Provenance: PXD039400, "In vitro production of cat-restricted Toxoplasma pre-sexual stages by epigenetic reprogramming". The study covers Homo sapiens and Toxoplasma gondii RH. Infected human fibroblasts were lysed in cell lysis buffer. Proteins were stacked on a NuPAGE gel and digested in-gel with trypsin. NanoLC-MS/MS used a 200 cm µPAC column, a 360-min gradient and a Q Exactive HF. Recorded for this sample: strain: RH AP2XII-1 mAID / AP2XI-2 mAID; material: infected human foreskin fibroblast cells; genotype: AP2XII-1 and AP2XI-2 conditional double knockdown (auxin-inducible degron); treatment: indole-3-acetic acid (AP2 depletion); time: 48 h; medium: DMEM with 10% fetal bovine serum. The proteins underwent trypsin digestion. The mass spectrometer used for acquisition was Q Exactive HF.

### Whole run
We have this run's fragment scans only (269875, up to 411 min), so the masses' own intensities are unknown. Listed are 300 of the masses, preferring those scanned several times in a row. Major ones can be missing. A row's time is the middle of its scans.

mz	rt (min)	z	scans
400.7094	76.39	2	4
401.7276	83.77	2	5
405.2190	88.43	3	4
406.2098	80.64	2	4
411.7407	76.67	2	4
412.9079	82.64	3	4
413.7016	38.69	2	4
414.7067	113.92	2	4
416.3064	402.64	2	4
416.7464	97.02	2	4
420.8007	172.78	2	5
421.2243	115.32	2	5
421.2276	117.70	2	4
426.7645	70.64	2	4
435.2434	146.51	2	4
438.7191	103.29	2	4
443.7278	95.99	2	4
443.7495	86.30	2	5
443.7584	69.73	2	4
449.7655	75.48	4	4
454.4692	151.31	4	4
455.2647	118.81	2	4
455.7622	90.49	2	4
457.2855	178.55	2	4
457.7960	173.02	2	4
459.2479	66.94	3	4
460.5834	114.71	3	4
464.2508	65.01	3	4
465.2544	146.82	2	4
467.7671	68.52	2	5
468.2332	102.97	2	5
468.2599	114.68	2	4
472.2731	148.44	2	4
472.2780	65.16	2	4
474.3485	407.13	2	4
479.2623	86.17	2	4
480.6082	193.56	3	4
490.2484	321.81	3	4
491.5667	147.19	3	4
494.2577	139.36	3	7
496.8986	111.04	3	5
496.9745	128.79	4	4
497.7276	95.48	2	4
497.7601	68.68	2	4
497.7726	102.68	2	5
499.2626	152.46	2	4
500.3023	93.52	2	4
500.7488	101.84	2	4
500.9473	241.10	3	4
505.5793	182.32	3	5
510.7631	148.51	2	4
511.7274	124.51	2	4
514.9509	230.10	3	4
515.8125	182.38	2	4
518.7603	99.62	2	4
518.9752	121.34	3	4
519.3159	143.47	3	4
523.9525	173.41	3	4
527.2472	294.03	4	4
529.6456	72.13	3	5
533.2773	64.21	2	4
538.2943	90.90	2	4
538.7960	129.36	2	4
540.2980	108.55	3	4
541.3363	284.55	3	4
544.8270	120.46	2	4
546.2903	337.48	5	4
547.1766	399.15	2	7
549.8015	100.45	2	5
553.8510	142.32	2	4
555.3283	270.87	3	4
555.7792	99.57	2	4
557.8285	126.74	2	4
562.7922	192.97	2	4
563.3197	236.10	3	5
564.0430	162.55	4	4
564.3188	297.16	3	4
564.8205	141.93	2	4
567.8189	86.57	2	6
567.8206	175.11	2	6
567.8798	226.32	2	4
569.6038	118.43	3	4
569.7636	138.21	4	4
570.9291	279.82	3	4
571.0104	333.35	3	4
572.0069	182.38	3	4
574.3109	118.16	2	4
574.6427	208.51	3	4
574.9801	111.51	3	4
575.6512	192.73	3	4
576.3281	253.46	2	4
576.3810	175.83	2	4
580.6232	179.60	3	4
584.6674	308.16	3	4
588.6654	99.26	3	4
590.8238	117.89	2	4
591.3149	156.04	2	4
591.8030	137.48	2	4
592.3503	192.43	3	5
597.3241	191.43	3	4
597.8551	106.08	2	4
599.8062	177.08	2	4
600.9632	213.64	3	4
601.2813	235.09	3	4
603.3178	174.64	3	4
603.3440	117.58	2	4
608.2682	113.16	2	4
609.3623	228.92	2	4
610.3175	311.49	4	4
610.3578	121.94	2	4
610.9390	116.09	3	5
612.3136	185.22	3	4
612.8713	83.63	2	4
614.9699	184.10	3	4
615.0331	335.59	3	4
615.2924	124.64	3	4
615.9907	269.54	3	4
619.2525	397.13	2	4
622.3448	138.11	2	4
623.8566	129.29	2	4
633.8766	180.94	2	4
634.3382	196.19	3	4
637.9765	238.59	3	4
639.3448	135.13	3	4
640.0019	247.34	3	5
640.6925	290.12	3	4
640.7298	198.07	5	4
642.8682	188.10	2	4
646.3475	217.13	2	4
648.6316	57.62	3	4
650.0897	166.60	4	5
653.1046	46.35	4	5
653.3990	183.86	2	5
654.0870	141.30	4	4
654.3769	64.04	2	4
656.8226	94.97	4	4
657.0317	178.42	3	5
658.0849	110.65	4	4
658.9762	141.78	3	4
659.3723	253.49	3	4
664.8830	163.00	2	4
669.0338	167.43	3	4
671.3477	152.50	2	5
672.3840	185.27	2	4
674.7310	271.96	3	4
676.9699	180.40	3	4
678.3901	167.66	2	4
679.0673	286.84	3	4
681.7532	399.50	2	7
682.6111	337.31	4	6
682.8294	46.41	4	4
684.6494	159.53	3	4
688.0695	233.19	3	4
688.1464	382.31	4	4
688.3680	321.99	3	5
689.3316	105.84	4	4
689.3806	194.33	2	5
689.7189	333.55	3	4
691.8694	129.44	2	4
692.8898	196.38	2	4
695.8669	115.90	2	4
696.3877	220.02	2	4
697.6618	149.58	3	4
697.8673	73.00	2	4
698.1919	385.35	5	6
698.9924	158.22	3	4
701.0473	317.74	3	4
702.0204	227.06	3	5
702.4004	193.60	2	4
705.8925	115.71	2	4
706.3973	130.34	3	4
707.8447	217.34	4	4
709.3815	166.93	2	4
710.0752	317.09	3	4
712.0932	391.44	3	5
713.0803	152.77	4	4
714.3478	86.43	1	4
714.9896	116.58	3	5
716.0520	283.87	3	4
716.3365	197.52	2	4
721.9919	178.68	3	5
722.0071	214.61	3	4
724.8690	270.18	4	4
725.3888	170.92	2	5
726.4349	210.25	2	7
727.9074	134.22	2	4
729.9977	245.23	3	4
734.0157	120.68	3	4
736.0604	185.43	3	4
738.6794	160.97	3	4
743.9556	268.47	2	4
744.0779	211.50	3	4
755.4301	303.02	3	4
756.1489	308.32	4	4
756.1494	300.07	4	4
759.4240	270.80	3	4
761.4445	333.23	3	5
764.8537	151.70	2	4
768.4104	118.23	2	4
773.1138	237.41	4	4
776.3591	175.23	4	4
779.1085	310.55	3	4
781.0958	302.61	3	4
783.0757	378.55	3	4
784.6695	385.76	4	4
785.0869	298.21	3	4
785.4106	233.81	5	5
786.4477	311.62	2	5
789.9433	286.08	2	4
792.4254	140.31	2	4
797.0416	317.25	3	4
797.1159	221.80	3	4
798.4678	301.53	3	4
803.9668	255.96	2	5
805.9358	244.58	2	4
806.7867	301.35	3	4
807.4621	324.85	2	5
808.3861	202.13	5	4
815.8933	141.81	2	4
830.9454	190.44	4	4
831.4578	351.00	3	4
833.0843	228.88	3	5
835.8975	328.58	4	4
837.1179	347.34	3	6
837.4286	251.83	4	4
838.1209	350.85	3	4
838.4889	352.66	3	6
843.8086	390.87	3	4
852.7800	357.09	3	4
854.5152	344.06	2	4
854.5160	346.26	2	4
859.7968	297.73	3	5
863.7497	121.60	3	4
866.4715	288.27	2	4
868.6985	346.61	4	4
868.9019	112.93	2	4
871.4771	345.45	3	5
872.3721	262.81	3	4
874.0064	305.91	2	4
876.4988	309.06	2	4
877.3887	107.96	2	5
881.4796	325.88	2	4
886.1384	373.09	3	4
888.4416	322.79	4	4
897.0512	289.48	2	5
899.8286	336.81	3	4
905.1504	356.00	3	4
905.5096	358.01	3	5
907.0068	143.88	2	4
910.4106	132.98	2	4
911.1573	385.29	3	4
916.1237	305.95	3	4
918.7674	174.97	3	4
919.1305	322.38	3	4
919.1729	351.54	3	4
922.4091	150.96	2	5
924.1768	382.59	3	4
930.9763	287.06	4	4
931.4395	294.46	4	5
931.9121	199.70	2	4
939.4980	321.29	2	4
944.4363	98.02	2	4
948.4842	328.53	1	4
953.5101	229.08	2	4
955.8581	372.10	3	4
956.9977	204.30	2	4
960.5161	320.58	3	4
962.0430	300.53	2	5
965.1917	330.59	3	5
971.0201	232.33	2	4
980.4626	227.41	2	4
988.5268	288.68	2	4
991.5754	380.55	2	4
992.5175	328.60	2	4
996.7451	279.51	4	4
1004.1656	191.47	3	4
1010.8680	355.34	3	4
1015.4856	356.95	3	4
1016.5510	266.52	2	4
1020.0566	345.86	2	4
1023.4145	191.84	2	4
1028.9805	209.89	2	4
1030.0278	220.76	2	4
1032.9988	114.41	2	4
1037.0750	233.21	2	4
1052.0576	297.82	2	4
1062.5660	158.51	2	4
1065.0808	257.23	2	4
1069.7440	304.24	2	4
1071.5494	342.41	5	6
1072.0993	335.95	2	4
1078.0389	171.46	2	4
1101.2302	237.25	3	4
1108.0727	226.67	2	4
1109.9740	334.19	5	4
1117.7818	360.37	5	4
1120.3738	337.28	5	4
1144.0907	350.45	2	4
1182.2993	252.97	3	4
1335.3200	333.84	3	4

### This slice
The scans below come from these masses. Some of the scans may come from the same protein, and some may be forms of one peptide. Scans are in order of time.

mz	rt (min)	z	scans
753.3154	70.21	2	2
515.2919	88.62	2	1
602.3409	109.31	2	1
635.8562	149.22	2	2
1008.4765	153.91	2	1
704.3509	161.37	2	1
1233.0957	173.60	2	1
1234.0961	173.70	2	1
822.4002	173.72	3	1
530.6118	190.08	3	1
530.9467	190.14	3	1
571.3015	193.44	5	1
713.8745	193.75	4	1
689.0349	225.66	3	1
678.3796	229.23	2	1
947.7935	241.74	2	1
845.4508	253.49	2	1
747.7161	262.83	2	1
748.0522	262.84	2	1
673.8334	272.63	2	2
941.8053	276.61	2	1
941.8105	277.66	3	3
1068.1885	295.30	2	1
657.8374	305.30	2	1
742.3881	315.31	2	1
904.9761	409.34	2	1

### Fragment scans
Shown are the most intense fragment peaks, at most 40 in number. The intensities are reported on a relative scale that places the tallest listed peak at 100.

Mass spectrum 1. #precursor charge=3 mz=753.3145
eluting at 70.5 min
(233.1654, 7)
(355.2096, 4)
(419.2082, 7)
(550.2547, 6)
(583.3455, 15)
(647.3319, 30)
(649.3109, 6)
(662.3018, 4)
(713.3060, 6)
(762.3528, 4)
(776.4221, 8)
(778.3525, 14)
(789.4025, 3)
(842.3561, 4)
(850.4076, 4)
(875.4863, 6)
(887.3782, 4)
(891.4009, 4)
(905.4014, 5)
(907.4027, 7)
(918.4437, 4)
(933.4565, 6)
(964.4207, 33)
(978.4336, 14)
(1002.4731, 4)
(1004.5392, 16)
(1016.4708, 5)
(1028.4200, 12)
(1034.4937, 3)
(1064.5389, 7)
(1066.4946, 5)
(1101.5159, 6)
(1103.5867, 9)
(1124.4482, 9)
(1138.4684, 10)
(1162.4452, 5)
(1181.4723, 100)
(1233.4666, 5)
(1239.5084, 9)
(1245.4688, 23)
Top hit: not identified
Some peaks fit a peptide that may have been co-isolated: FIGC(+57.02)GEEYMPM(+15.99)R, charge 2, m/z 753.31; its peaks: y3 419.2082, y5 713.3060, y6 842.3561, y8 1028.4200, y10 1245.4688

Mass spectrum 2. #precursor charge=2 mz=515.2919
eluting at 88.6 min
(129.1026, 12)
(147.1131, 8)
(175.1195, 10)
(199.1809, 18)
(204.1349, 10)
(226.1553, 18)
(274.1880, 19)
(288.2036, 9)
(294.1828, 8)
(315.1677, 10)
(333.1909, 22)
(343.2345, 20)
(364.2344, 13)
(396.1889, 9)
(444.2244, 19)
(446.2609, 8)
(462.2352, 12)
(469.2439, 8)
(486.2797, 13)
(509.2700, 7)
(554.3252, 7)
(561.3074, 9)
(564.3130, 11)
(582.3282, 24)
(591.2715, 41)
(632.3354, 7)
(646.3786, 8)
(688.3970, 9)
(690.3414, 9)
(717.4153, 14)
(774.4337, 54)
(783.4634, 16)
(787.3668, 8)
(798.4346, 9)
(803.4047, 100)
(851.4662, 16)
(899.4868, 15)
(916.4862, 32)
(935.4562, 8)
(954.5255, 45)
Top hit: LLGNAVEWK (0.99)
From: Bacterial alpha-2-macroglobulin MG10 domain-containing protein (BN1205_038390, B9QNR2, Toxoplasma gondii)
Fragment matches:
- y1-H2O, 129.1026
- y1, 147.1131
- a2, 199.1809
- y2, 333.1909
- y3-H2O, 444.2244
- y3, 462.2352
- y4, 561.3074
- y5, 632.3354
- y7, 803.4047
- y8, 916.4862
Probable co-eluting peptide: LLHVSVSDVSDDVR, charge 3, m/z 514.27; its peaks: y1 175.1195, y2 274.1880, b3 364.2344, y5 591.2715, y6 690.3414, b8 851.4662

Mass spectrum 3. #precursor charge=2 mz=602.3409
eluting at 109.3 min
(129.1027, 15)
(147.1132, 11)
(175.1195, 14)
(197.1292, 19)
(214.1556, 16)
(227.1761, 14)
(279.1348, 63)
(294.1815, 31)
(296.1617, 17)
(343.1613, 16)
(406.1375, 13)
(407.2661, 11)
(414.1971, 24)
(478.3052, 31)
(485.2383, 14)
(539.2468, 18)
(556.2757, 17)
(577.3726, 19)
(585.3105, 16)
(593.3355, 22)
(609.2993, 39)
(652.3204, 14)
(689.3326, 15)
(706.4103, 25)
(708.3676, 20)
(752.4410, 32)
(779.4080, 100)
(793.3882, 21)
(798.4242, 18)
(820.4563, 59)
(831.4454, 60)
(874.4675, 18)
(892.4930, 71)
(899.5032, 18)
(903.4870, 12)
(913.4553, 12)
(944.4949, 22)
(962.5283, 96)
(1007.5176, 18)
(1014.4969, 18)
Top hit: QLAANEVAIFK (0.99)
From: Bacterial alpha-2-macroglobulin MG10 domain-containing protein (BN1205_038390, B9QNR2, Toxoplasma gondii)
Fragment matches:
- y1-H2O, 129.1027
- y1, 147.1132
- a2, 214.1556
- y2, 294.1815
- b3-NH3, 296.1617
- internal NEV, 343.1613
- y3, 407.2661
- internal ANEV, 414.1971
- y4, 478.3052
- y5, 577.3726
- precursor-H2O^2+, 593.3355
- b6-H2O, 609.2993
- y6, 706.4103
- b7-H2O, 708.3676
- b8-H2O, 779.4080
- y7, 820.4563
- y8-NH3, 874.4675
- b9-H2O, 892.4930
- y9, 962.5283

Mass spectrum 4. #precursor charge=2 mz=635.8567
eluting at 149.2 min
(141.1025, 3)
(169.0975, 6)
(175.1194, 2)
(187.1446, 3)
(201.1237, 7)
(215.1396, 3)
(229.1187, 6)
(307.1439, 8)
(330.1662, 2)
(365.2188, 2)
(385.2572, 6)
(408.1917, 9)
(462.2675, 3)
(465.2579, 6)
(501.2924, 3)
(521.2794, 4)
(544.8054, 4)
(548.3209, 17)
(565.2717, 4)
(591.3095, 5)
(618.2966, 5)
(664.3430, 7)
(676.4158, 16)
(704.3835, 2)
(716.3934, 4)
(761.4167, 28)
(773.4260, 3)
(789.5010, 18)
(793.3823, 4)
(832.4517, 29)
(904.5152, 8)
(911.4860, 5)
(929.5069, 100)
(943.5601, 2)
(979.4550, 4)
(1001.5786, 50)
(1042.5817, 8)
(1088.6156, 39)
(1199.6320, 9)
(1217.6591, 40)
Top hit: DILPAGLELSSR (0.99)
From: Bacterial alpha-2-macroglobulin MG10 domain-containing protein (BN1205_038390, B9QNR2, Toxoplasma gondii)
Fragment matches:
- internal PA-CO, 141.1025
- internal PA, 169.0975
- y1, 175.1194
- a2, 201.1237
- b2, 229.1187
- internal ELS, 330.1662
- y4, 462.2675
- y9^2+, 465.2579
- y5, 591.3095
- y7, 761.4167
- y8, 832.4517
- b9-H2O, 904.5152
- y9, 929.5069
- y10, 1042.5817
Probable co-eluting peptide: STPAITLESPDIKYPLR, charge 3, m/z 634.35; its peaks: y3 385.2572, y4 548.3209, y5 676.4158, y6 789.5010, y8 1001.5786, y9 1088.6156, y10 1217.6591

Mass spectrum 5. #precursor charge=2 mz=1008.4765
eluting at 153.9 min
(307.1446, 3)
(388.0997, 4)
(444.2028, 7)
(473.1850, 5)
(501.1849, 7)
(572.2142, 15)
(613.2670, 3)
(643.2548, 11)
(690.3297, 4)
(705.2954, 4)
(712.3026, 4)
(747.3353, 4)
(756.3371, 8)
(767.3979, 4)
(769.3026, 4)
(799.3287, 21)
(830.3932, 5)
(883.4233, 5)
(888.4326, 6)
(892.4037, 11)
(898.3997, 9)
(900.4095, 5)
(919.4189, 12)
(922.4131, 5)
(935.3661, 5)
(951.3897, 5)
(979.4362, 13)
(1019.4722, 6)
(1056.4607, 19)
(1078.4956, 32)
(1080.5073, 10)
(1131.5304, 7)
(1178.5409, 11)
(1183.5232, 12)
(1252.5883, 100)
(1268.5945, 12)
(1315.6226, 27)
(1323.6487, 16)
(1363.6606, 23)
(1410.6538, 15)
Top hit: SSLNGFSAPVSAVSFEEC(+57.02)K (0.90)
From: BSD domain-containing protein (BN1205_087215, V4YYR4, Toxoplasma gondii)
Fragment matches:
- y2, 307.1446
- y5, 712.3026
- b8-NH3, 747.3353
- y6, 799.3287
- y7, 898.3997
- y9, 1056.4607
- y11, 1252.5883
- y12, 1323.6487
- y13, 1410.6538

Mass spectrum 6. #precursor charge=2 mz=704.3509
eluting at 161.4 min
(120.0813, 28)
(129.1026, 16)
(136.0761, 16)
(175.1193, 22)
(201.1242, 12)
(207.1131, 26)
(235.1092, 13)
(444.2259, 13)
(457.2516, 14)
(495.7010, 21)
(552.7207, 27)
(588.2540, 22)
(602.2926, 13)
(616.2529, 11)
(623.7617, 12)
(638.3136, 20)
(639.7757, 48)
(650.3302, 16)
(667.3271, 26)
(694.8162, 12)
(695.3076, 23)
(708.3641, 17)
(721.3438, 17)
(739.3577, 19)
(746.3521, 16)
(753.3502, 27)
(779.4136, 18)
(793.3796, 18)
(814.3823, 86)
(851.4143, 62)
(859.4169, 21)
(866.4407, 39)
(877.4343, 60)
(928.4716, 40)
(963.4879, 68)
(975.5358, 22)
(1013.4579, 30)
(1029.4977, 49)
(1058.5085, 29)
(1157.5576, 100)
Top hit: not identified

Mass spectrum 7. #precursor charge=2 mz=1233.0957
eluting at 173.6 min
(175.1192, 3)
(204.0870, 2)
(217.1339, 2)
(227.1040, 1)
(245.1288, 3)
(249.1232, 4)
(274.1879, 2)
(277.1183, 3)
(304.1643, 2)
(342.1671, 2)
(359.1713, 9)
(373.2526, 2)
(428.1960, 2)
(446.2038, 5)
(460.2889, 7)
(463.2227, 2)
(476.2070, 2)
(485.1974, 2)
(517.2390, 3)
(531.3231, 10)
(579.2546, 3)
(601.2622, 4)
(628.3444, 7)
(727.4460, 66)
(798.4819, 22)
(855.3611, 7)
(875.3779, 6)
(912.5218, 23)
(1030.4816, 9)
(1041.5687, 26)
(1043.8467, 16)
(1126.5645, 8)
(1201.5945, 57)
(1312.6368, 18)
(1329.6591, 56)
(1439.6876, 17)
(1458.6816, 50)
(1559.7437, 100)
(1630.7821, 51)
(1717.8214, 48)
Top hit: EFLPFNSATEQC(+57.02)ENAPVASVVR (0.99)
From: Bacterial alpha-2-macroglobulin MG10 domain-containing protein (BN1205_038390, B9QNR2, Toxoplasma gondii)
Fragment matches:
- y1, 175.1192
- internal PF-CO, 217.1339
- internal PF, 245.1288
- a2, 249.1232
- y2, 274.1879
- b2, 277.1183
- internal PFN, 359.1713
- y3, 373.2526
- internal PFNS, 446.2038
- y4, 460.2889
- internal PFNSA, 517.2390
- y5, 531.3231
- y7, 727.4460
- y8, 798.4819
- y9, 912.5218
- y10, 1041.5687
- y11, 1201.5945
- y12-NH3, 1312.6368
- y12, 1329.6591
- y13, 1458.6816
- y14, 1559.7437
- y15, 1630.7821
- y16, 1717.8214

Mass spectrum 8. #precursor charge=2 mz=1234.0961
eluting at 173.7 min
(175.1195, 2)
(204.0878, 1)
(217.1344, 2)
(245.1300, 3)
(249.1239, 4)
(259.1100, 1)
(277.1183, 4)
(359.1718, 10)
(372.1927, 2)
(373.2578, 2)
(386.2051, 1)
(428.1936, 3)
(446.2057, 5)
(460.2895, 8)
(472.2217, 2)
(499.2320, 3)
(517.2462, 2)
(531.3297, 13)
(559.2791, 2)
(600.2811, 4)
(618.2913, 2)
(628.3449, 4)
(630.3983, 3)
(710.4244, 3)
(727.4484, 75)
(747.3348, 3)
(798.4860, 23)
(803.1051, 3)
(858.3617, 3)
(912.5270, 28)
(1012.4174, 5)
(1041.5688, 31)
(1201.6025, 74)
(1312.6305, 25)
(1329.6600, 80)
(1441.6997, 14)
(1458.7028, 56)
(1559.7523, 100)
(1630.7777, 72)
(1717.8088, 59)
Top hit: EFLPFNSATEQC(+57.02)ENAPVASVVR with an M+2 precursor (0.95)
From: Bacterial alpha-2-macroglobulin MG10 domain-containing protein (BN1205_038390, B9QNR2, Toxoplasma gondii)
Fragment matches:
- y1, 175.1195
- internal PF-CO, 217.1344
- internal PF, 245.1300
- a2, 249.1239
- b2-H2O, 259.1100
- b2, 277.1183
- internal PFN, 359.1718
- b3-H2O, 372.1927
- y3, 373.2578
- internal PFNS, 446.2057
- y4, 460.2895
- y5, 531.3297
- internal PFNSAT, 618.2913
- y6, 630.3983
- y7-NH3, 710.4244
- y7, 727.4484
- y8, 798.4860
- y9, 912.5270
- y10, 1041.5688
- y11, 1201.6025
- y12-NH3, 1312.6305
- y12, 1329.6600
- y13, 1458.7028
- y14, 1559.7523
- y15, 1630.7777
- y16, 1717.8088

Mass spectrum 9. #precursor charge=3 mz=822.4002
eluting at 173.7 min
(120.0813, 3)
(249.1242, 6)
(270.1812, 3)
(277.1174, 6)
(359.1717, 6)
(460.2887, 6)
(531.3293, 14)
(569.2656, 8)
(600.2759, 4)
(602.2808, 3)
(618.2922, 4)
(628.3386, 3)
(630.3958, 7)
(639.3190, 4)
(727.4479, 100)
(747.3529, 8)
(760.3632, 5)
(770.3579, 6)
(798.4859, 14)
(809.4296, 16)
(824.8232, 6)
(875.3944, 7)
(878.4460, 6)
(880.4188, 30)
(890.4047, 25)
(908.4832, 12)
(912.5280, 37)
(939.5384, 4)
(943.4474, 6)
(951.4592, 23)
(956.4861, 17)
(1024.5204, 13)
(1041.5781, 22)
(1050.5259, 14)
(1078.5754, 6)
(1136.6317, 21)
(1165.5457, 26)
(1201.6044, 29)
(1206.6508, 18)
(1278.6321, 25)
Same neutral mass as scan 7, at another charge and at about the same time. The peaks in common include scan 7's b2, y4, y5, y7, y8, y9, y10 and y11.
Top hit: EFLPFNSATEQC(+57.02)ENAPVASVVR (0.90)
From: Bacterial alpha-2-macroglobulin MG10 domain-containing protein (BN1205_038390, B9QNR2, Toxoplasma gondii)
Fragment matches:
- Imm-F, 120.0813
- a2, 249.1242
- b2, 277.1174
- internal PFN, 359.1717
- y4, 460.2887
- y5, 531.3293
- internal PFNSAT, 618.2922
- y6, 630.3958
- y7, 727.4479
- y8, 798.4859
- y9, 912.5280
- y10, 1041.5781
- y11, 1201.6044

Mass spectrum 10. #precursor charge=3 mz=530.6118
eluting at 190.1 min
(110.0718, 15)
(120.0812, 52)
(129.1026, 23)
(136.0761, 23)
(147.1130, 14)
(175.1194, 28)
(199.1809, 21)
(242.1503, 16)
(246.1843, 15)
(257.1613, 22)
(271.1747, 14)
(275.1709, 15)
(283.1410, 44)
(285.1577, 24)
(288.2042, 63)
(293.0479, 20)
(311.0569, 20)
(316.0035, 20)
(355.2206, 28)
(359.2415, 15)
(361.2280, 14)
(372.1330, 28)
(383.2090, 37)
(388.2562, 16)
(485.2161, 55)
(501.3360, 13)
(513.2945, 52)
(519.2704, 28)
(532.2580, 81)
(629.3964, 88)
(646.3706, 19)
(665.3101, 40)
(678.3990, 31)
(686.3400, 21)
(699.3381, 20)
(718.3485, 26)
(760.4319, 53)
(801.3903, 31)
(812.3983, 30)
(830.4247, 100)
Top hit: SHM(+15.99)LPTFMGALLQK (0.99)
From: Bacterial alpha-2-macroglobulin MG10 domain-containing protein (BN1205_038390, B9QNR2, Toxoplasma gondii)
Fragment matches:
- Imm-H, 110.0718
- Imm-F, 120.0812
- y1-H2O, 129.1026
- y1, 147.1130
- internal GAL, 242.1503
- y2-H2O, 257.1613
- y2, 275.1709
- b3, 372.1330
- y3, 388.2562
- b4, 485.2161
- y4, 501.3360
- y6, 629.3964
- b6-H2O, 665.3101
- y7, 760.4319

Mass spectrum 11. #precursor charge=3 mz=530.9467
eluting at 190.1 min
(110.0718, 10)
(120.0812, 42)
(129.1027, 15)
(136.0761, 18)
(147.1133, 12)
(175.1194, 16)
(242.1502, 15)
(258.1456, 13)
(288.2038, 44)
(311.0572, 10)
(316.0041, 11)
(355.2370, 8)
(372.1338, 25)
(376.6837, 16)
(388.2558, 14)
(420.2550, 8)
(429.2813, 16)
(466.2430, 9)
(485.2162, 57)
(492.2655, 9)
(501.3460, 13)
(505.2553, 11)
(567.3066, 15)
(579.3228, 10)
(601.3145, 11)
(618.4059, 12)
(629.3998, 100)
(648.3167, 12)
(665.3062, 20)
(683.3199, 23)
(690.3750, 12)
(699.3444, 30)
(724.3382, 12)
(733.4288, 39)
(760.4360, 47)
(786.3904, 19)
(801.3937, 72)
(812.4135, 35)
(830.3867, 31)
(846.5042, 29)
Top hit: SHM(+15.99)LPTFMGALLQK with an M+1 precursor (0.98)
From: Bacterial alpha-2-macroglobulin MG10 domain-containing protein (BN1205_038390, B9QNR2, Toxoplasma gondii)
Fragment matches:
- Imm-H, 110.0718
- Imm-F, 120.0812
- y1-H2O, 129.1027
- y1, 147.1133
- internal LQ, 242.1502
- y2-NH3, 258.1456
- internal LLQ, 355.2370
- b3, 372.1338
- y3, 388.2558
- b4, 485.2162
- y4, 501.3460
- y6, 629.3998
- b6-H2O, 665.3062
- b6, 683.3199
- y7, 760.4360
- b7, 830.3867

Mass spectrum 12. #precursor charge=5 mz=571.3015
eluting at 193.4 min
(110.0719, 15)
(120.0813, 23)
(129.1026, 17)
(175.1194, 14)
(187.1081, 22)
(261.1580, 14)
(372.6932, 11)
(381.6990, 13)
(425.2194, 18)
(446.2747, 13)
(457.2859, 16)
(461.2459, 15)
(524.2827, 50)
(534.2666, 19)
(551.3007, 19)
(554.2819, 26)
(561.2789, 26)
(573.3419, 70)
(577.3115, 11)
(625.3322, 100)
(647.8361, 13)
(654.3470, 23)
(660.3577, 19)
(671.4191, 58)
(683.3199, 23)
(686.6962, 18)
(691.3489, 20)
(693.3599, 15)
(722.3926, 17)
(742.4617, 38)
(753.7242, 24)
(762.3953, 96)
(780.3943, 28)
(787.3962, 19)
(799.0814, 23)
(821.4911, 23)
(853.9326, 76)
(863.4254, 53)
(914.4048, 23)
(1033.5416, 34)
Top hit: DVKPHSLDGLRPDEFLGLTHTYSVR (0.90)
From: Transmembrane 9 superfamily member 1 (TM9SF1, O15321, Homo sapiens)
Fragment matches:
- Imm-H, 110.0719
- Imm-F, 120.0813
- y1, 175.1194
- a2, 187.1081
- internal FL, 261.1580
- y6-H2O^2+, 372.6932
- y6^2+, 381.6990
- y4, 524.2827
- b5, 577.3115
- y5, 625.3322
- y17^3+, 654.3470
- y6, 762.3953
- b14^2+, 780.3943
- b15^2+, 853.9326
- y9, 1033.5416

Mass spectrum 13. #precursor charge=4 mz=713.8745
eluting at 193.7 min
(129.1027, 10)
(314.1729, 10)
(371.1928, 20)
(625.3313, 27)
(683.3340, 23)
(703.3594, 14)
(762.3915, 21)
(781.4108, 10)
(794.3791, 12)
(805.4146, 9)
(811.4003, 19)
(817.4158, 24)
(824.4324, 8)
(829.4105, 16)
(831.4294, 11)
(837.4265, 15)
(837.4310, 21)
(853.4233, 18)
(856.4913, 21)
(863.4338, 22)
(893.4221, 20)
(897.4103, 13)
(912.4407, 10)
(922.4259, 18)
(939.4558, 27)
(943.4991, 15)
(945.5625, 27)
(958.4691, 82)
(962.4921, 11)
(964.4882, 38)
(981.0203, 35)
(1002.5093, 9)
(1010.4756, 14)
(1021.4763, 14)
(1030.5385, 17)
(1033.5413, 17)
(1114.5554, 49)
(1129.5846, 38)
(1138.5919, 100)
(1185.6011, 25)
Same neutral mass as scan 12, in a different charge state and at about the same time. Recurring here: that scan's y5, y6 and y9.
Top hit: DVKPHSLDGLRPDEFLGLTHTYSVR (0.90)
From: Transmembrane 9 superfamily member 1 (TM9SF1, O15321, Homo sapiens)
Fragment matches:
- y5, 625.3313
- y12-NH3^2+, 703.3594
- y6, 762.3915
- b22^3+, 831.4294
- y22^3+, 837.4310
- y7, 863.4338
- y16-H2O^2+, 943.4991
- y17^2+, 981.0203
- y9, 1033.5413
- y10-NH3, 1129.5846
- y20^2+, 1138.5919

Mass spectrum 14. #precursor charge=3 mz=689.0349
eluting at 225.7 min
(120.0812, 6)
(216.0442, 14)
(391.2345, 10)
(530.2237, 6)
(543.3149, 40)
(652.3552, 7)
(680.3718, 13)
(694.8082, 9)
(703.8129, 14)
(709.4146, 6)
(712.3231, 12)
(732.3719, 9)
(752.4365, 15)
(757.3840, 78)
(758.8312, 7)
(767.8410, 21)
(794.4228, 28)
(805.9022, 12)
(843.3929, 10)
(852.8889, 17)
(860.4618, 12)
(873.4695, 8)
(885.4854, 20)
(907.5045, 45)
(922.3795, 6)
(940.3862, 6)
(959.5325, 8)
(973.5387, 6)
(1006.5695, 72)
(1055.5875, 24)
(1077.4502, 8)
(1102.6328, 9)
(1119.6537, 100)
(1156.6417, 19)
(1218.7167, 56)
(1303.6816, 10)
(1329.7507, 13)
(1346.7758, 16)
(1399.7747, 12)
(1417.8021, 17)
Top hit: no reliable match
Some peaks fit a peptide that may have been co-isolated: GC(+57.02)ATFLAQVIVLNHPGEIK, charge 3, m/z 689.71; its peaks: y5 543.3149, y6 680.3718, y8 907.5045, y9 1006.5695, y10 1119.6537, y11 1218.7167, y12 1346.7758

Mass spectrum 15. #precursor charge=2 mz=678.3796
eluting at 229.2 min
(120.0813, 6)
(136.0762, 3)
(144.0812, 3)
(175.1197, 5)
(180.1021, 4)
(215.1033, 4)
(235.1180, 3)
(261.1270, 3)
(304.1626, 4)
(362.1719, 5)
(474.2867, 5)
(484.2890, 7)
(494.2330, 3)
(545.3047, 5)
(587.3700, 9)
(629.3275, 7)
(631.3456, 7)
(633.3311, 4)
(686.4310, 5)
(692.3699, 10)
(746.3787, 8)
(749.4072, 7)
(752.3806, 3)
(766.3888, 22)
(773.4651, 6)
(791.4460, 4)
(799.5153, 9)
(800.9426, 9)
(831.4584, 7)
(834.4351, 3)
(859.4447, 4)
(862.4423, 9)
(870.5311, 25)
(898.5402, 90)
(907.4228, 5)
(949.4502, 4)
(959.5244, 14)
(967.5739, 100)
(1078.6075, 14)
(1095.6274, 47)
Top hit: LM(+15.99)QPPWLSVLR (0.99)
From: Bacterial alpha-2-macroglobulin MG10 domain-containing protein (BN1205_038390, B9QNR2, Toxoplasma gondii)
Fragment matches:
- y1, 175.1197
- b2, 261.1270
- y8^2+, 484.2890
- y6, 773.4651
- y7, 870.5311
- y8, 967.5739
- y9-NH3, 1078.6075
- y9, 1095.6274

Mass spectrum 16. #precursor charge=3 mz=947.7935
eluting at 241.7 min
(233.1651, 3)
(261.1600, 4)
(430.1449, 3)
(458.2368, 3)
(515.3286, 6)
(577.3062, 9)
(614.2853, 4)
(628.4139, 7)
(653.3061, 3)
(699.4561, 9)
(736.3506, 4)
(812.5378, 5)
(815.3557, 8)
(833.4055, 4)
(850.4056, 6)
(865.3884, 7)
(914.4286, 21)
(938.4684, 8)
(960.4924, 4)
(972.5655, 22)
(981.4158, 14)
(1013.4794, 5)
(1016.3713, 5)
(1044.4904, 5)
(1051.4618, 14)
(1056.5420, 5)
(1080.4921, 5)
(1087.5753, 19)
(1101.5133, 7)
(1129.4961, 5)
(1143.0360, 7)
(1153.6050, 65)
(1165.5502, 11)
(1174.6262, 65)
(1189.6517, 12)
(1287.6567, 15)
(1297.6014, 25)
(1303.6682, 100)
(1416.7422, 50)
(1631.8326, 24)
Top hit: DPSM(+15.99)SPLAVVDDAVSSVPPSSHFPTVGK with an M+2 precursor (0.60)
From: Bacterial alpha-2-macroglobulin MG10 domain-containing protein (BN1205_038390, B9QNR2, Toxoplasma gondii), if the peptide is right
Fragment matches:
- y11^2+, 577.3062
- b8, 815.3557
- b9, 914.4286
- b10, 1013.4794
- y10, 1056.5420
- y11, 1153.6050

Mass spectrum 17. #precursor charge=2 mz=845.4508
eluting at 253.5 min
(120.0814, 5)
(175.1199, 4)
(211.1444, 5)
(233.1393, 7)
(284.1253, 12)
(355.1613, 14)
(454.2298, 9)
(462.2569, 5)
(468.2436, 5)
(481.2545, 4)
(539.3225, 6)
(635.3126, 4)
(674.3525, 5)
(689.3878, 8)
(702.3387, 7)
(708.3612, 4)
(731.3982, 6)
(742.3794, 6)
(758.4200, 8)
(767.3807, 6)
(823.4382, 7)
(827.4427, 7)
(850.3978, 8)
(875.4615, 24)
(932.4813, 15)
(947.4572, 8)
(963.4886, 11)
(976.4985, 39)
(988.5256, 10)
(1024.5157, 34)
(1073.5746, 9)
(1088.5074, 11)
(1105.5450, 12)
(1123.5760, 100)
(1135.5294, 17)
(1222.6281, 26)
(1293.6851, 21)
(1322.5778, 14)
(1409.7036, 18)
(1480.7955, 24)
Top hit: LPADAVFTWNLSDIK (0.99)
From: BSD domain-containing protein (BN1205_087215, V4YYR4, Toxoplasma gondii)
Fragment matches:
- Imm-F, 120.0814
- b2, 211.1444
- internal PAD, 284.1253
- internal PADA, 355.1613
- internal PADAV, 454.2298
- y4, 462.2569
- b5, 468.2436
- y6, 689.3878
- y7, 875.4615
- y8, 976.4985
- y9, 1123.5760
- y10, 1222.6281
- y11, 1293.6851

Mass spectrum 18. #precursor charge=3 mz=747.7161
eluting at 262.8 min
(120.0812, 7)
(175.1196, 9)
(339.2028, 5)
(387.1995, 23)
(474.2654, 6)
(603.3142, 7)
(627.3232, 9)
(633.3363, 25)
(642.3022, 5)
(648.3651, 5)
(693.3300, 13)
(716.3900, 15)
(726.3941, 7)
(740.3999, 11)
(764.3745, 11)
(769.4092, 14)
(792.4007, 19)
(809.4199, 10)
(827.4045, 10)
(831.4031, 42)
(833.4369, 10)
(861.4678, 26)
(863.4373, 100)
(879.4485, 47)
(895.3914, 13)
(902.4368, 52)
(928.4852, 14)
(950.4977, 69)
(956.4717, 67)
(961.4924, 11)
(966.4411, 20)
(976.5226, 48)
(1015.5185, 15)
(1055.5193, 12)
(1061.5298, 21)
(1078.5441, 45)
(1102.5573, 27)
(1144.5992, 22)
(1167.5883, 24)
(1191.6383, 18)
Top hit: VNVHGEGVALVSIAM(+15.99)DFVPDR (0.90)
From: Bacterial alpha-2-macroglobulin MG10 domain-containing protein (BN1205_038390, B9QNR2, Toxoplasma gondii)
Fragment matches:
- Imm-F, 120.0812
- y1, 175.1196
- y3, 387.1995
- y5, 633.3363
- b7, 693.3300
- b8, 792.4007
- y7-CH4SO, 831.4031
- b9, 863.4373
- y7, 895.3914
- y8-CH4SO, 902.4368
- y18-NH3^2+, 956.4717
- y8, 966.4411
- b10, 976.5226
- y9-CH4SO, 1015.5185
- y10-CH4SO, 1102.5573

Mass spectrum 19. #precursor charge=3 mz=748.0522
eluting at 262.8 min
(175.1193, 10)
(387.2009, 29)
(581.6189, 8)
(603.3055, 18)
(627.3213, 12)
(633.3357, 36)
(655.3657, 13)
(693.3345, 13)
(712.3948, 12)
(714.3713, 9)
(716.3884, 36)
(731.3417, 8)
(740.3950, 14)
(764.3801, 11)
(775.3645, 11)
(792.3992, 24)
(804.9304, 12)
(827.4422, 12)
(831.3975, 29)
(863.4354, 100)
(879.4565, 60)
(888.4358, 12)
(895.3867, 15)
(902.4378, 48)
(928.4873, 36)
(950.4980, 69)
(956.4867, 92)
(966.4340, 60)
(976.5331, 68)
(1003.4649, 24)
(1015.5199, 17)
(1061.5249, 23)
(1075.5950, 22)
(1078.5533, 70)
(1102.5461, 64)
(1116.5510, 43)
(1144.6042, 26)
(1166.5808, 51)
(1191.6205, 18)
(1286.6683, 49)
Top hit: VNVHGEGVALVSIAM(+15.99)DFVPDR with an M+1 precursor (0.99)
From: Bacterial alpha-2-macroglobulin MG10 domain-containing protein (BN1205_038390, B9QNR2, Toxoplasma gondii)
Fragment matches:
- y1, 175.1193
- y3, 387.2009
- y5, 633.3357
- b7, 693.3345
- y6-NH3, 731.3417
- b8-NH3, 775.3645
- b8, 792.3992
- y7-CH4SO, 831.3975
- b9, 863.4354
- y7, 895.3867
- y8-CH4SO, 902.4378
- y8, 966.4340
- b10, 976.5331
- y9-CH4SO, 1015.5199
- y9-H2O, 1061.5249
- b11, 1075.5950
- b12-H2O, 1144.6042

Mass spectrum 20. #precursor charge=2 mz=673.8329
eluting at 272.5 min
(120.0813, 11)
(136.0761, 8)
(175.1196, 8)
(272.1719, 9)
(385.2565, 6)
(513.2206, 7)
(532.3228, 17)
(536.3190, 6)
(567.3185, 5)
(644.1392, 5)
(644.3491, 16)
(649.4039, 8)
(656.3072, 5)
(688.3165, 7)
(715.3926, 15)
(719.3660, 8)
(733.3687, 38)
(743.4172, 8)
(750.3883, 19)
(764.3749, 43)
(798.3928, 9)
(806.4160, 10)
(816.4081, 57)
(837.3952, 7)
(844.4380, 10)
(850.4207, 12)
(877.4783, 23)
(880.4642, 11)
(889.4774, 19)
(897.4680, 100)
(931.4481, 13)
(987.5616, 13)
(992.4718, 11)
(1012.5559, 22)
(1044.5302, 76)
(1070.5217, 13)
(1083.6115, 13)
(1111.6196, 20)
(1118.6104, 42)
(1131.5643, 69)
Top hit: GSASFFW(+31.99)FLPR (0.90)
From: Bacterial alpha-2-macroglobulin MG10 domain-containing protein (BN1205_038390, B9QNR2, Toxoplasma gondii)
Fragment matches:
- Imm-F, 120.0813
- y1, 175.1196
- y2, 272.1719
- y3, 385.2565
- y4, 532.3228
- y5-NH3, 733.3687
- y5, 750.3883
- y6, 897.4680
- y7, 1044.5302
- y8, 1131.5643

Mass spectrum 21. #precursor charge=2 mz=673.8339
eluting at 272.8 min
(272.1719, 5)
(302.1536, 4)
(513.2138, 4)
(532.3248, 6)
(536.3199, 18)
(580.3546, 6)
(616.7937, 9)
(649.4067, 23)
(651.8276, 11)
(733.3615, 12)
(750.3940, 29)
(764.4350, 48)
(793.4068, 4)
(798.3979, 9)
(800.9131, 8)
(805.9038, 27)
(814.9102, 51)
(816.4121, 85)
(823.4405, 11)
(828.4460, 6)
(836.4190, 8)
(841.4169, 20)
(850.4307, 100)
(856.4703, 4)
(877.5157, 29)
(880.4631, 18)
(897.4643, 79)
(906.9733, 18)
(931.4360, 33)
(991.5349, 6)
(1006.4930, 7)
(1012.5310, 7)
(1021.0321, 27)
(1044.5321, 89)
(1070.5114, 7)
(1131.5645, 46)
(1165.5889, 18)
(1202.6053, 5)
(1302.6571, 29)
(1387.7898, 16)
The same precursor as scan 20 and at about the same time. The peaks in common include scan 20's y2, y4, y5, y6, y7 and y8.
Top hit: GSASFFW(+31.99)FLPR (0.90)
From: Bacterial alpha-2-macroglobulin MG10 domain-containing protein (BN1205_038390, B9QNR2, Toxoplasma gondii)
Fragment matches:
- y2, 272.1719
- internal FFW(+31.99), 513.2138
- y4, 532.3248
- y5-NH3, 733.3615
- y5, 750.3940
- y6, 897.4643
- y7, 1044.5321
- y8, 1131.5645
- y9, 1202.6053

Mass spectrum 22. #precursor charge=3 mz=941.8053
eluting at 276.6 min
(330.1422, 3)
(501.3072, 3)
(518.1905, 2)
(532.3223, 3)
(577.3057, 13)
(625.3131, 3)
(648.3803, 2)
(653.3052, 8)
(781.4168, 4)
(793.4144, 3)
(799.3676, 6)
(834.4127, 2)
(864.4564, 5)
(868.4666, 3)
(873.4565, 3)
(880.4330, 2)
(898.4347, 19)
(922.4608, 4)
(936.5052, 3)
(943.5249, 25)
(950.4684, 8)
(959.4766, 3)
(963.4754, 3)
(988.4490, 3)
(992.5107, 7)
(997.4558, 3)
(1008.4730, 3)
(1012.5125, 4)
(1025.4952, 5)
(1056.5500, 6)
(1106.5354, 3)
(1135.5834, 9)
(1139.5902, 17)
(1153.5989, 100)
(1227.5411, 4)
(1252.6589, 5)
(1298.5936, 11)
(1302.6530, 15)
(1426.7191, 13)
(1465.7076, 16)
Top hit: DPSMSPLAVVDDAVSSVPPSSHFPTVGK (0.90)
From: Bacterial alpha-2-macroglobulin MG10 domain-containing protein (BN1205_038390, B9QNR2, Toxoplasma gondii)
Fragment matches:
- y5, 501.3072
- b5, 518.1905
- y11^2+, 577.3057
- y6, 648.3803
- internal PPSSHF, 653.3052
- b8, 799.3676
- b9-H2O, 880.4330
- b9, 898.4347
- y9, 959.4766
- y19^2+, 963.4754
- y10, 1056.5500
- y11-H2O, 1135.5834
- y11, 1153.5989
- b12, 1227.5411
- y12, 1252.6589
- b13, 1298.5936
- y14, 1426.7191

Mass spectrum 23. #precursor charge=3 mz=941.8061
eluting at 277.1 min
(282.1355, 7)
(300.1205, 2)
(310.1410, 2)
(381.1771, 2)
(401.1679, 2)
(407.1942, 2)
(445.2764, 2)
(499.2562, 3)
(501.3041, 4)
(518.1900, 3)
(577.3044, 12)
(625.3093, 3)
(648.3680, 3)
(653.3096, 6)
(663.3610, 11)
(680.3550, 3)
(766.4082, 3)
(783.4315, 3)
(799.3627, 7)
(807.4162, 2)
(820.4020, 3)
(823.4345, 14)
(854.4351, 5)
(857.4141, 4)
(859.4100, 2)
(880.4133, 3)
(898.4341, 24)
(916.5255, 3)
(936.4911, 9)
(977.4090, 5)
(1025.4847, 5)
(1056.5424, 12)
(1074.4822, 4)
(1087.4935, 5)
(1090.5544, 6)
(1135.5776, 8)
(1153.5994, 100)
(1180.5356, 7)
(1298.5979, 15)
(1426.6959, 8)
The same precursor as scan 22. The peaks in common include that scan's b8, b9, b13, y5, y6, y10, y11 and y11^2+.
Top hit: DPSMSPLAVVDDAVSSVPPSSHFPTVGK (0.90)
From: Bacterial alpha-2-macroglobulin MG10 domain-containing protein (BN1205_038390, B9QNR2, Toxoplasma gondii)
Fragment matches:
- b3, 300.1205
- internal VDDA, 401.1679
- y5, 501.3041
- b5, 518.1900
- y11^2+, 577.3044
- y6, 648.3680
- b8, 799.3627
- y8-H2O, 854.4351
- b9-H2O, 880.4133
- b9, 898.4341
- y10, 1056.5424
- y11-H2O, 1135.5776
- y11, 1153.5994
- b13, 1298.5979

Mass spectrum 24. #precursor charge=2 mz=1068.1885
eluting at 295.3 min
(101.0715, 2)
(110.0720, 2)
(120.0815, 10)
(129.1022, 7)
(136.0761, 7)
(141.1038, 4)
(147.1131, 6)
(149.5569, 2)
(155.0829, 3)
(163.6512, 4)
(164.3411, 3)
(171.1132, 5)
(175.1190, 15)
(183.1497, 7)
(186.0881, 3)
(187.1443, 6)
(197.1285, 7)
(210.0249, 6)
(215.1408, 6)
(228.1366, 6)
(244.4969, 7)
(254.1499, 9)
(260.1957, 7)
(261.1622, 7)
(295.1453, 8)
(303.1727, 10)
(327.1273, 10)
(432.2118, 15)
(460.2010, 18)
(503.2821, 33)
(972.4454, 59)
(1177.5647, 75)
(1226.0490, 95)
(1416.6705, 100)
Top hit: not identified

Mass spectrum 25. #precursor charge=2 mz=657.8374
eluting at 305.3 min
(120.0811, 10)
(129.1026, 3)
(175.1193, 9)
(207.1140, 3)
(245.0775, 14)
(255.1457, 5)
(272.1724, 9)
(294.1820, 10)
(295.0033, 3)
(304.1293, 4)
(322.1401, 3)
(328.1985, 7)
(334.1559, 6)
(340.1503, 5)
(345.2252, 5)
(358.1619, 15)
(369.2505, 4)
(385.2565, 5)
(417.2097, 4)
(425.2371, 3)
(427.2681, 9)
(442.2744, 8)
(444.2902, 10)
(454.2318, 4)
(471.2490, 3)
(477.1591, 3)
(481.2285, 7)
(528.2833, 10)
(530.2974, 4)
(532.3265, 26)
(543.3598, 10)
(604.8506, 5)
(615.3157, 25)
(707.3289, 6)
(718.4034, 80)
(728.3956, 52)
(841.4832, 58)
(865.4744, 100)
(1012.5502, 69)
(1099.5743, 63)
Against scan 20, this peptide measures about 31.99 Da lighter. Shared peaks include that scan's y1, y2, y3 and y4. Moved by the same mass: that scan's y5 to 718.4034, y6 to 865.4744, y7 to 1012.5502, y8 to 1099.5743.
Top hit: GSASFFWFLPR (0.99)
From: Bacterial alpha-2-macroglobulin MG10 domain-containing protein (BN1205_038390, B9QNR2, Toxoplasma gondii)
Fragment matches:
- Imm-F, 120.0811
- y1, 175.1193
- y2-NH3, 255.1457
- y2, 272.1724
- internal FW, 334.1559
- y3, 385.2565
- y4, 532.3265
- y5, 718.4034
- y6, 865.4744
- y7, 1012.5502
- y8, 1099.5743

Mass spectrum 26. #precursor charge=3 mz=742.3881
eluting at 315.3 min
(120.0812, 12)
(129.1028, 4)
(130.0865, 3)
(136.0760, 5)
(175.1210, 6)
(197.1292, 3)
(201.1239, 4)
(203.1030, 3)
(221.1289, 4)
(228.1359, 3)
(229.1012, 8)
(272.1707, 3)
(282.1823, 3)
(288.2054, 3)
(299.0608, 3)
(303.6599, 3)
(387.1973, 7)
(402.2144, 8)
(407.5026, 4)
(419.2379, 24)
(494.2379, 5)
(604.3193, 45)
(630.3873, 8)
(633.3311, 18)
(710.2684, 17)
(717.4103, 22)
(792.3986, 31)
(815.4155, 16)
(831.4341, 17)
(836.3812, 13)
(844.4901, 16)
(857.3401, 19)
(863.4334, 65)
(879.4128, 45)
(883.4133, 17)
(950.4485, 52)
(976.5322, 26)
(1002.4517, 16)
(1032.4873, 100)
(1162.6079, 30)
Relative to scan 18, this peptide measures about 15.98 Da lighter. The peaks in common include that scan's b8, b9, b10, y1, y3 and y5. Moved by the same mass: scan 18's y7 to 879.4128, y8 to 950.4485.
Top hit: VNVHGEGVALVSIAMDFVPDR (0.90)
From: Bacterial alpha-2-macroglobulin MG10 domain-containing protein (BN1205_038390, B9QNR2, Toxoplasma gondii)
Fragment matches:
- Imm-F, 120.0812
- y1, 175.1210
- internal VP, 197.1292
- internal SI, 201.1239
- internal GVA, 228.1359
- y3, 387.1973
- y5, 633.3311
- b8, 792.3986
- b9, 863.4334
- y7, 879.4128
- y8, 950.4485
- b10, 976.5322
- b12, 1162.6079

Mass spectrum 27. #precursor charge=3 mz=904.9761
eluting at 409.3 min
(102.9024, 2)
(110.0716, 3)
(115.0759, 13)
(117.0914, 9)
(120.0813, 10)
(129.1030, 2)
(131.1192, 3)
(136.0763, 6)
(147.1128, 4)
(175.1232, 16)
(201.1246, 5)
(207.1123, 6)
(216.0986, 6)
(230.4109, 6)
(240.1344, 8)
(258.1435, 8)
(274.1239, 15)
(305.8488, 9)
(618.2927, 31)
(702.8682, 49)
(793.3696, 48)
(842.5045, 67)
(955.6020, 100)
Top hit: unidentified

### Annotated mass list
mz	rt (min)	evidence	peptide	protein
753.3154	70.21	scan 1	unknown	-
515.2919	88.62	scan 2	LLGNAVEWK	Bacterial alpha-2-macroglobulin MG10 domain-containing protein (B9QNR2)
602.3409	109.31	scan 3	QLAANEVAIFK	Bacterial alpha-2-macroglobulin MG10 domain-containing protein (B9QNR2)
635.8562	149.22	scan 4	DILPAGLELSSR	Bacterial alpha-2-macroglobulin MG10 domain-containing protein (B9QNR2)
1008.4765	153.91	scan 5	SSLNGFSAPVSAVSFEEC(+57.02)K	BSD domain-containing protein (V4YYR4)
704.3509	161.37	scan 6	unknown	-
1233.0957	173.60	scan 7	EFLPFNSATEQC(+57.02)ENAPVASVVR	Bacterial alpha-2-macroglobulin MG10 domain-containing protein (B9QNR2)
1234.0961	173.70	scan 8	EFLPFNSATEQC(+57.02)ENAPVASVVR with an M+2 precursor	Bacterial alpha-2-macroglobulin MG10 domain-containing protein (B9QNR2)
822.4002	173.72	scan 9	EFLPFNSATEQC(+57.02)ENAPVASVVR	Bacterial alpha-2-macroglobulin MG10 domain-containing protein (B9QNR2)
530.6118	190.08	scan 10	SHM(+15.99)LPTFMGALLQK	Bacterial alpha-2-macroglobulin MG10 domain-containing protein (B9QNR2)
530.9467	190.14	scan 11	SHM(+15.99)LPTFMGALLQK with an M+1 precursor	Bacterial alpha-2-macroglobulin MG10 domain-containing protein (B9QNR2)
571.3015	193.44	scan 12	DVKPHSLDGLRPDEFLGLTHTYSVR	TM9SF1
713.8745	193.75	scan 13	DVKPHSLDGLRPDEFLGLTHTYSVR	TM9SF1
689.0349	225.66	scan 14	unknown	-
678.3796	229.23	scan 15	LM(+15.99)QPPWLSVLR	Bacterial alpha-2-macroglobulin MG10 domain-containing protein (B9QNR2)
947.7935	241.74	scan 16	DPSM(+15.99)SPLAVVDDAVSSVPPSSHFPTVGK with an M+2 precursor (uncertain)	Bacterial alpha-2-macroglobulin MG10 domain-containing protein (B9QNR2), if the peptide is right
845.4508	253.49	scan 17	LPADAVFTWNLSDIK	BSD domain-containing protein (V4YYR4)
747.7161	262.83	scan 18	VNVHGEGVALVSIAM(+15.99)DFVPDR	Bacterial alpha-2-macroglobulin MG10 domain-containing protein (B9QNR2)
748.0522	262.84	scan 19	VNVHGEGVALVSIAM(+15.99)DFVPDR with an M+1 precursor	Bacterial alpha-2-macroglobulin MG10 domain-containing protein (B9QNR2)
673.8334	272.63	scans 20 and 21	GSASFFW(+31.99)FLPR	Bacterial alpha-2-macroglobulin MG10 domain-containing protein (B9QNR2)
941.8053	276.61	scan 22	DPSMSPLAVVDDAVSSVPPSSHFPTVGK	Bacterial alpha-2-macroglobulin MG10 domain-containing protein (B9QNR2)
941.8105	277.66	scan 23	DPSMSPLAVVDDAVSSVPPSSHFPTVGK	Bacterial alpha-2-macroglobulin MG10 domain-containing protein (B9QNR2)
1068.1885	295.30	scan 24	unknown	-
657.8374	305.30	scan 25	GSASFFWFLPR	Bacterial alpha-2-macroglobulin MG10 domain-containing protein (B9QNR2)
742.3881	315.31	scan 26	VNVHGEGVALVSIAMDFVPDR	Bacterial alpha-2-macroglobulin MG10 domain-containing protein (B9QNR2)
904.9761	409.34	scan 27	unknown	-

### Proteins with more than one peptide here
- Scans 2, 3, 4, 7, 8, 9, 10, 11, 15, 18, 19, 20, 21, 22, 23, 25 and 26: 9 peptides of Bacterial alpha-2-macroglobulin MG10 domain-containing protein (BN1205_038390, B9QNR2, Toxoplasma gondii). These scans cover residues 2696-2706, 2765-2821, 2844-2883, 2885-2895, 2900-2908 and 2982-2992 of its 3029 residues. Scan 16 may belong here too.
- Scans 5 and 17: 2 peptides of BSD domain-containing protein (BN1205_087215, V4YYR4, Toxoplasma gondii). These scans cover residues 45-59 and 183-201 of its 319 residues.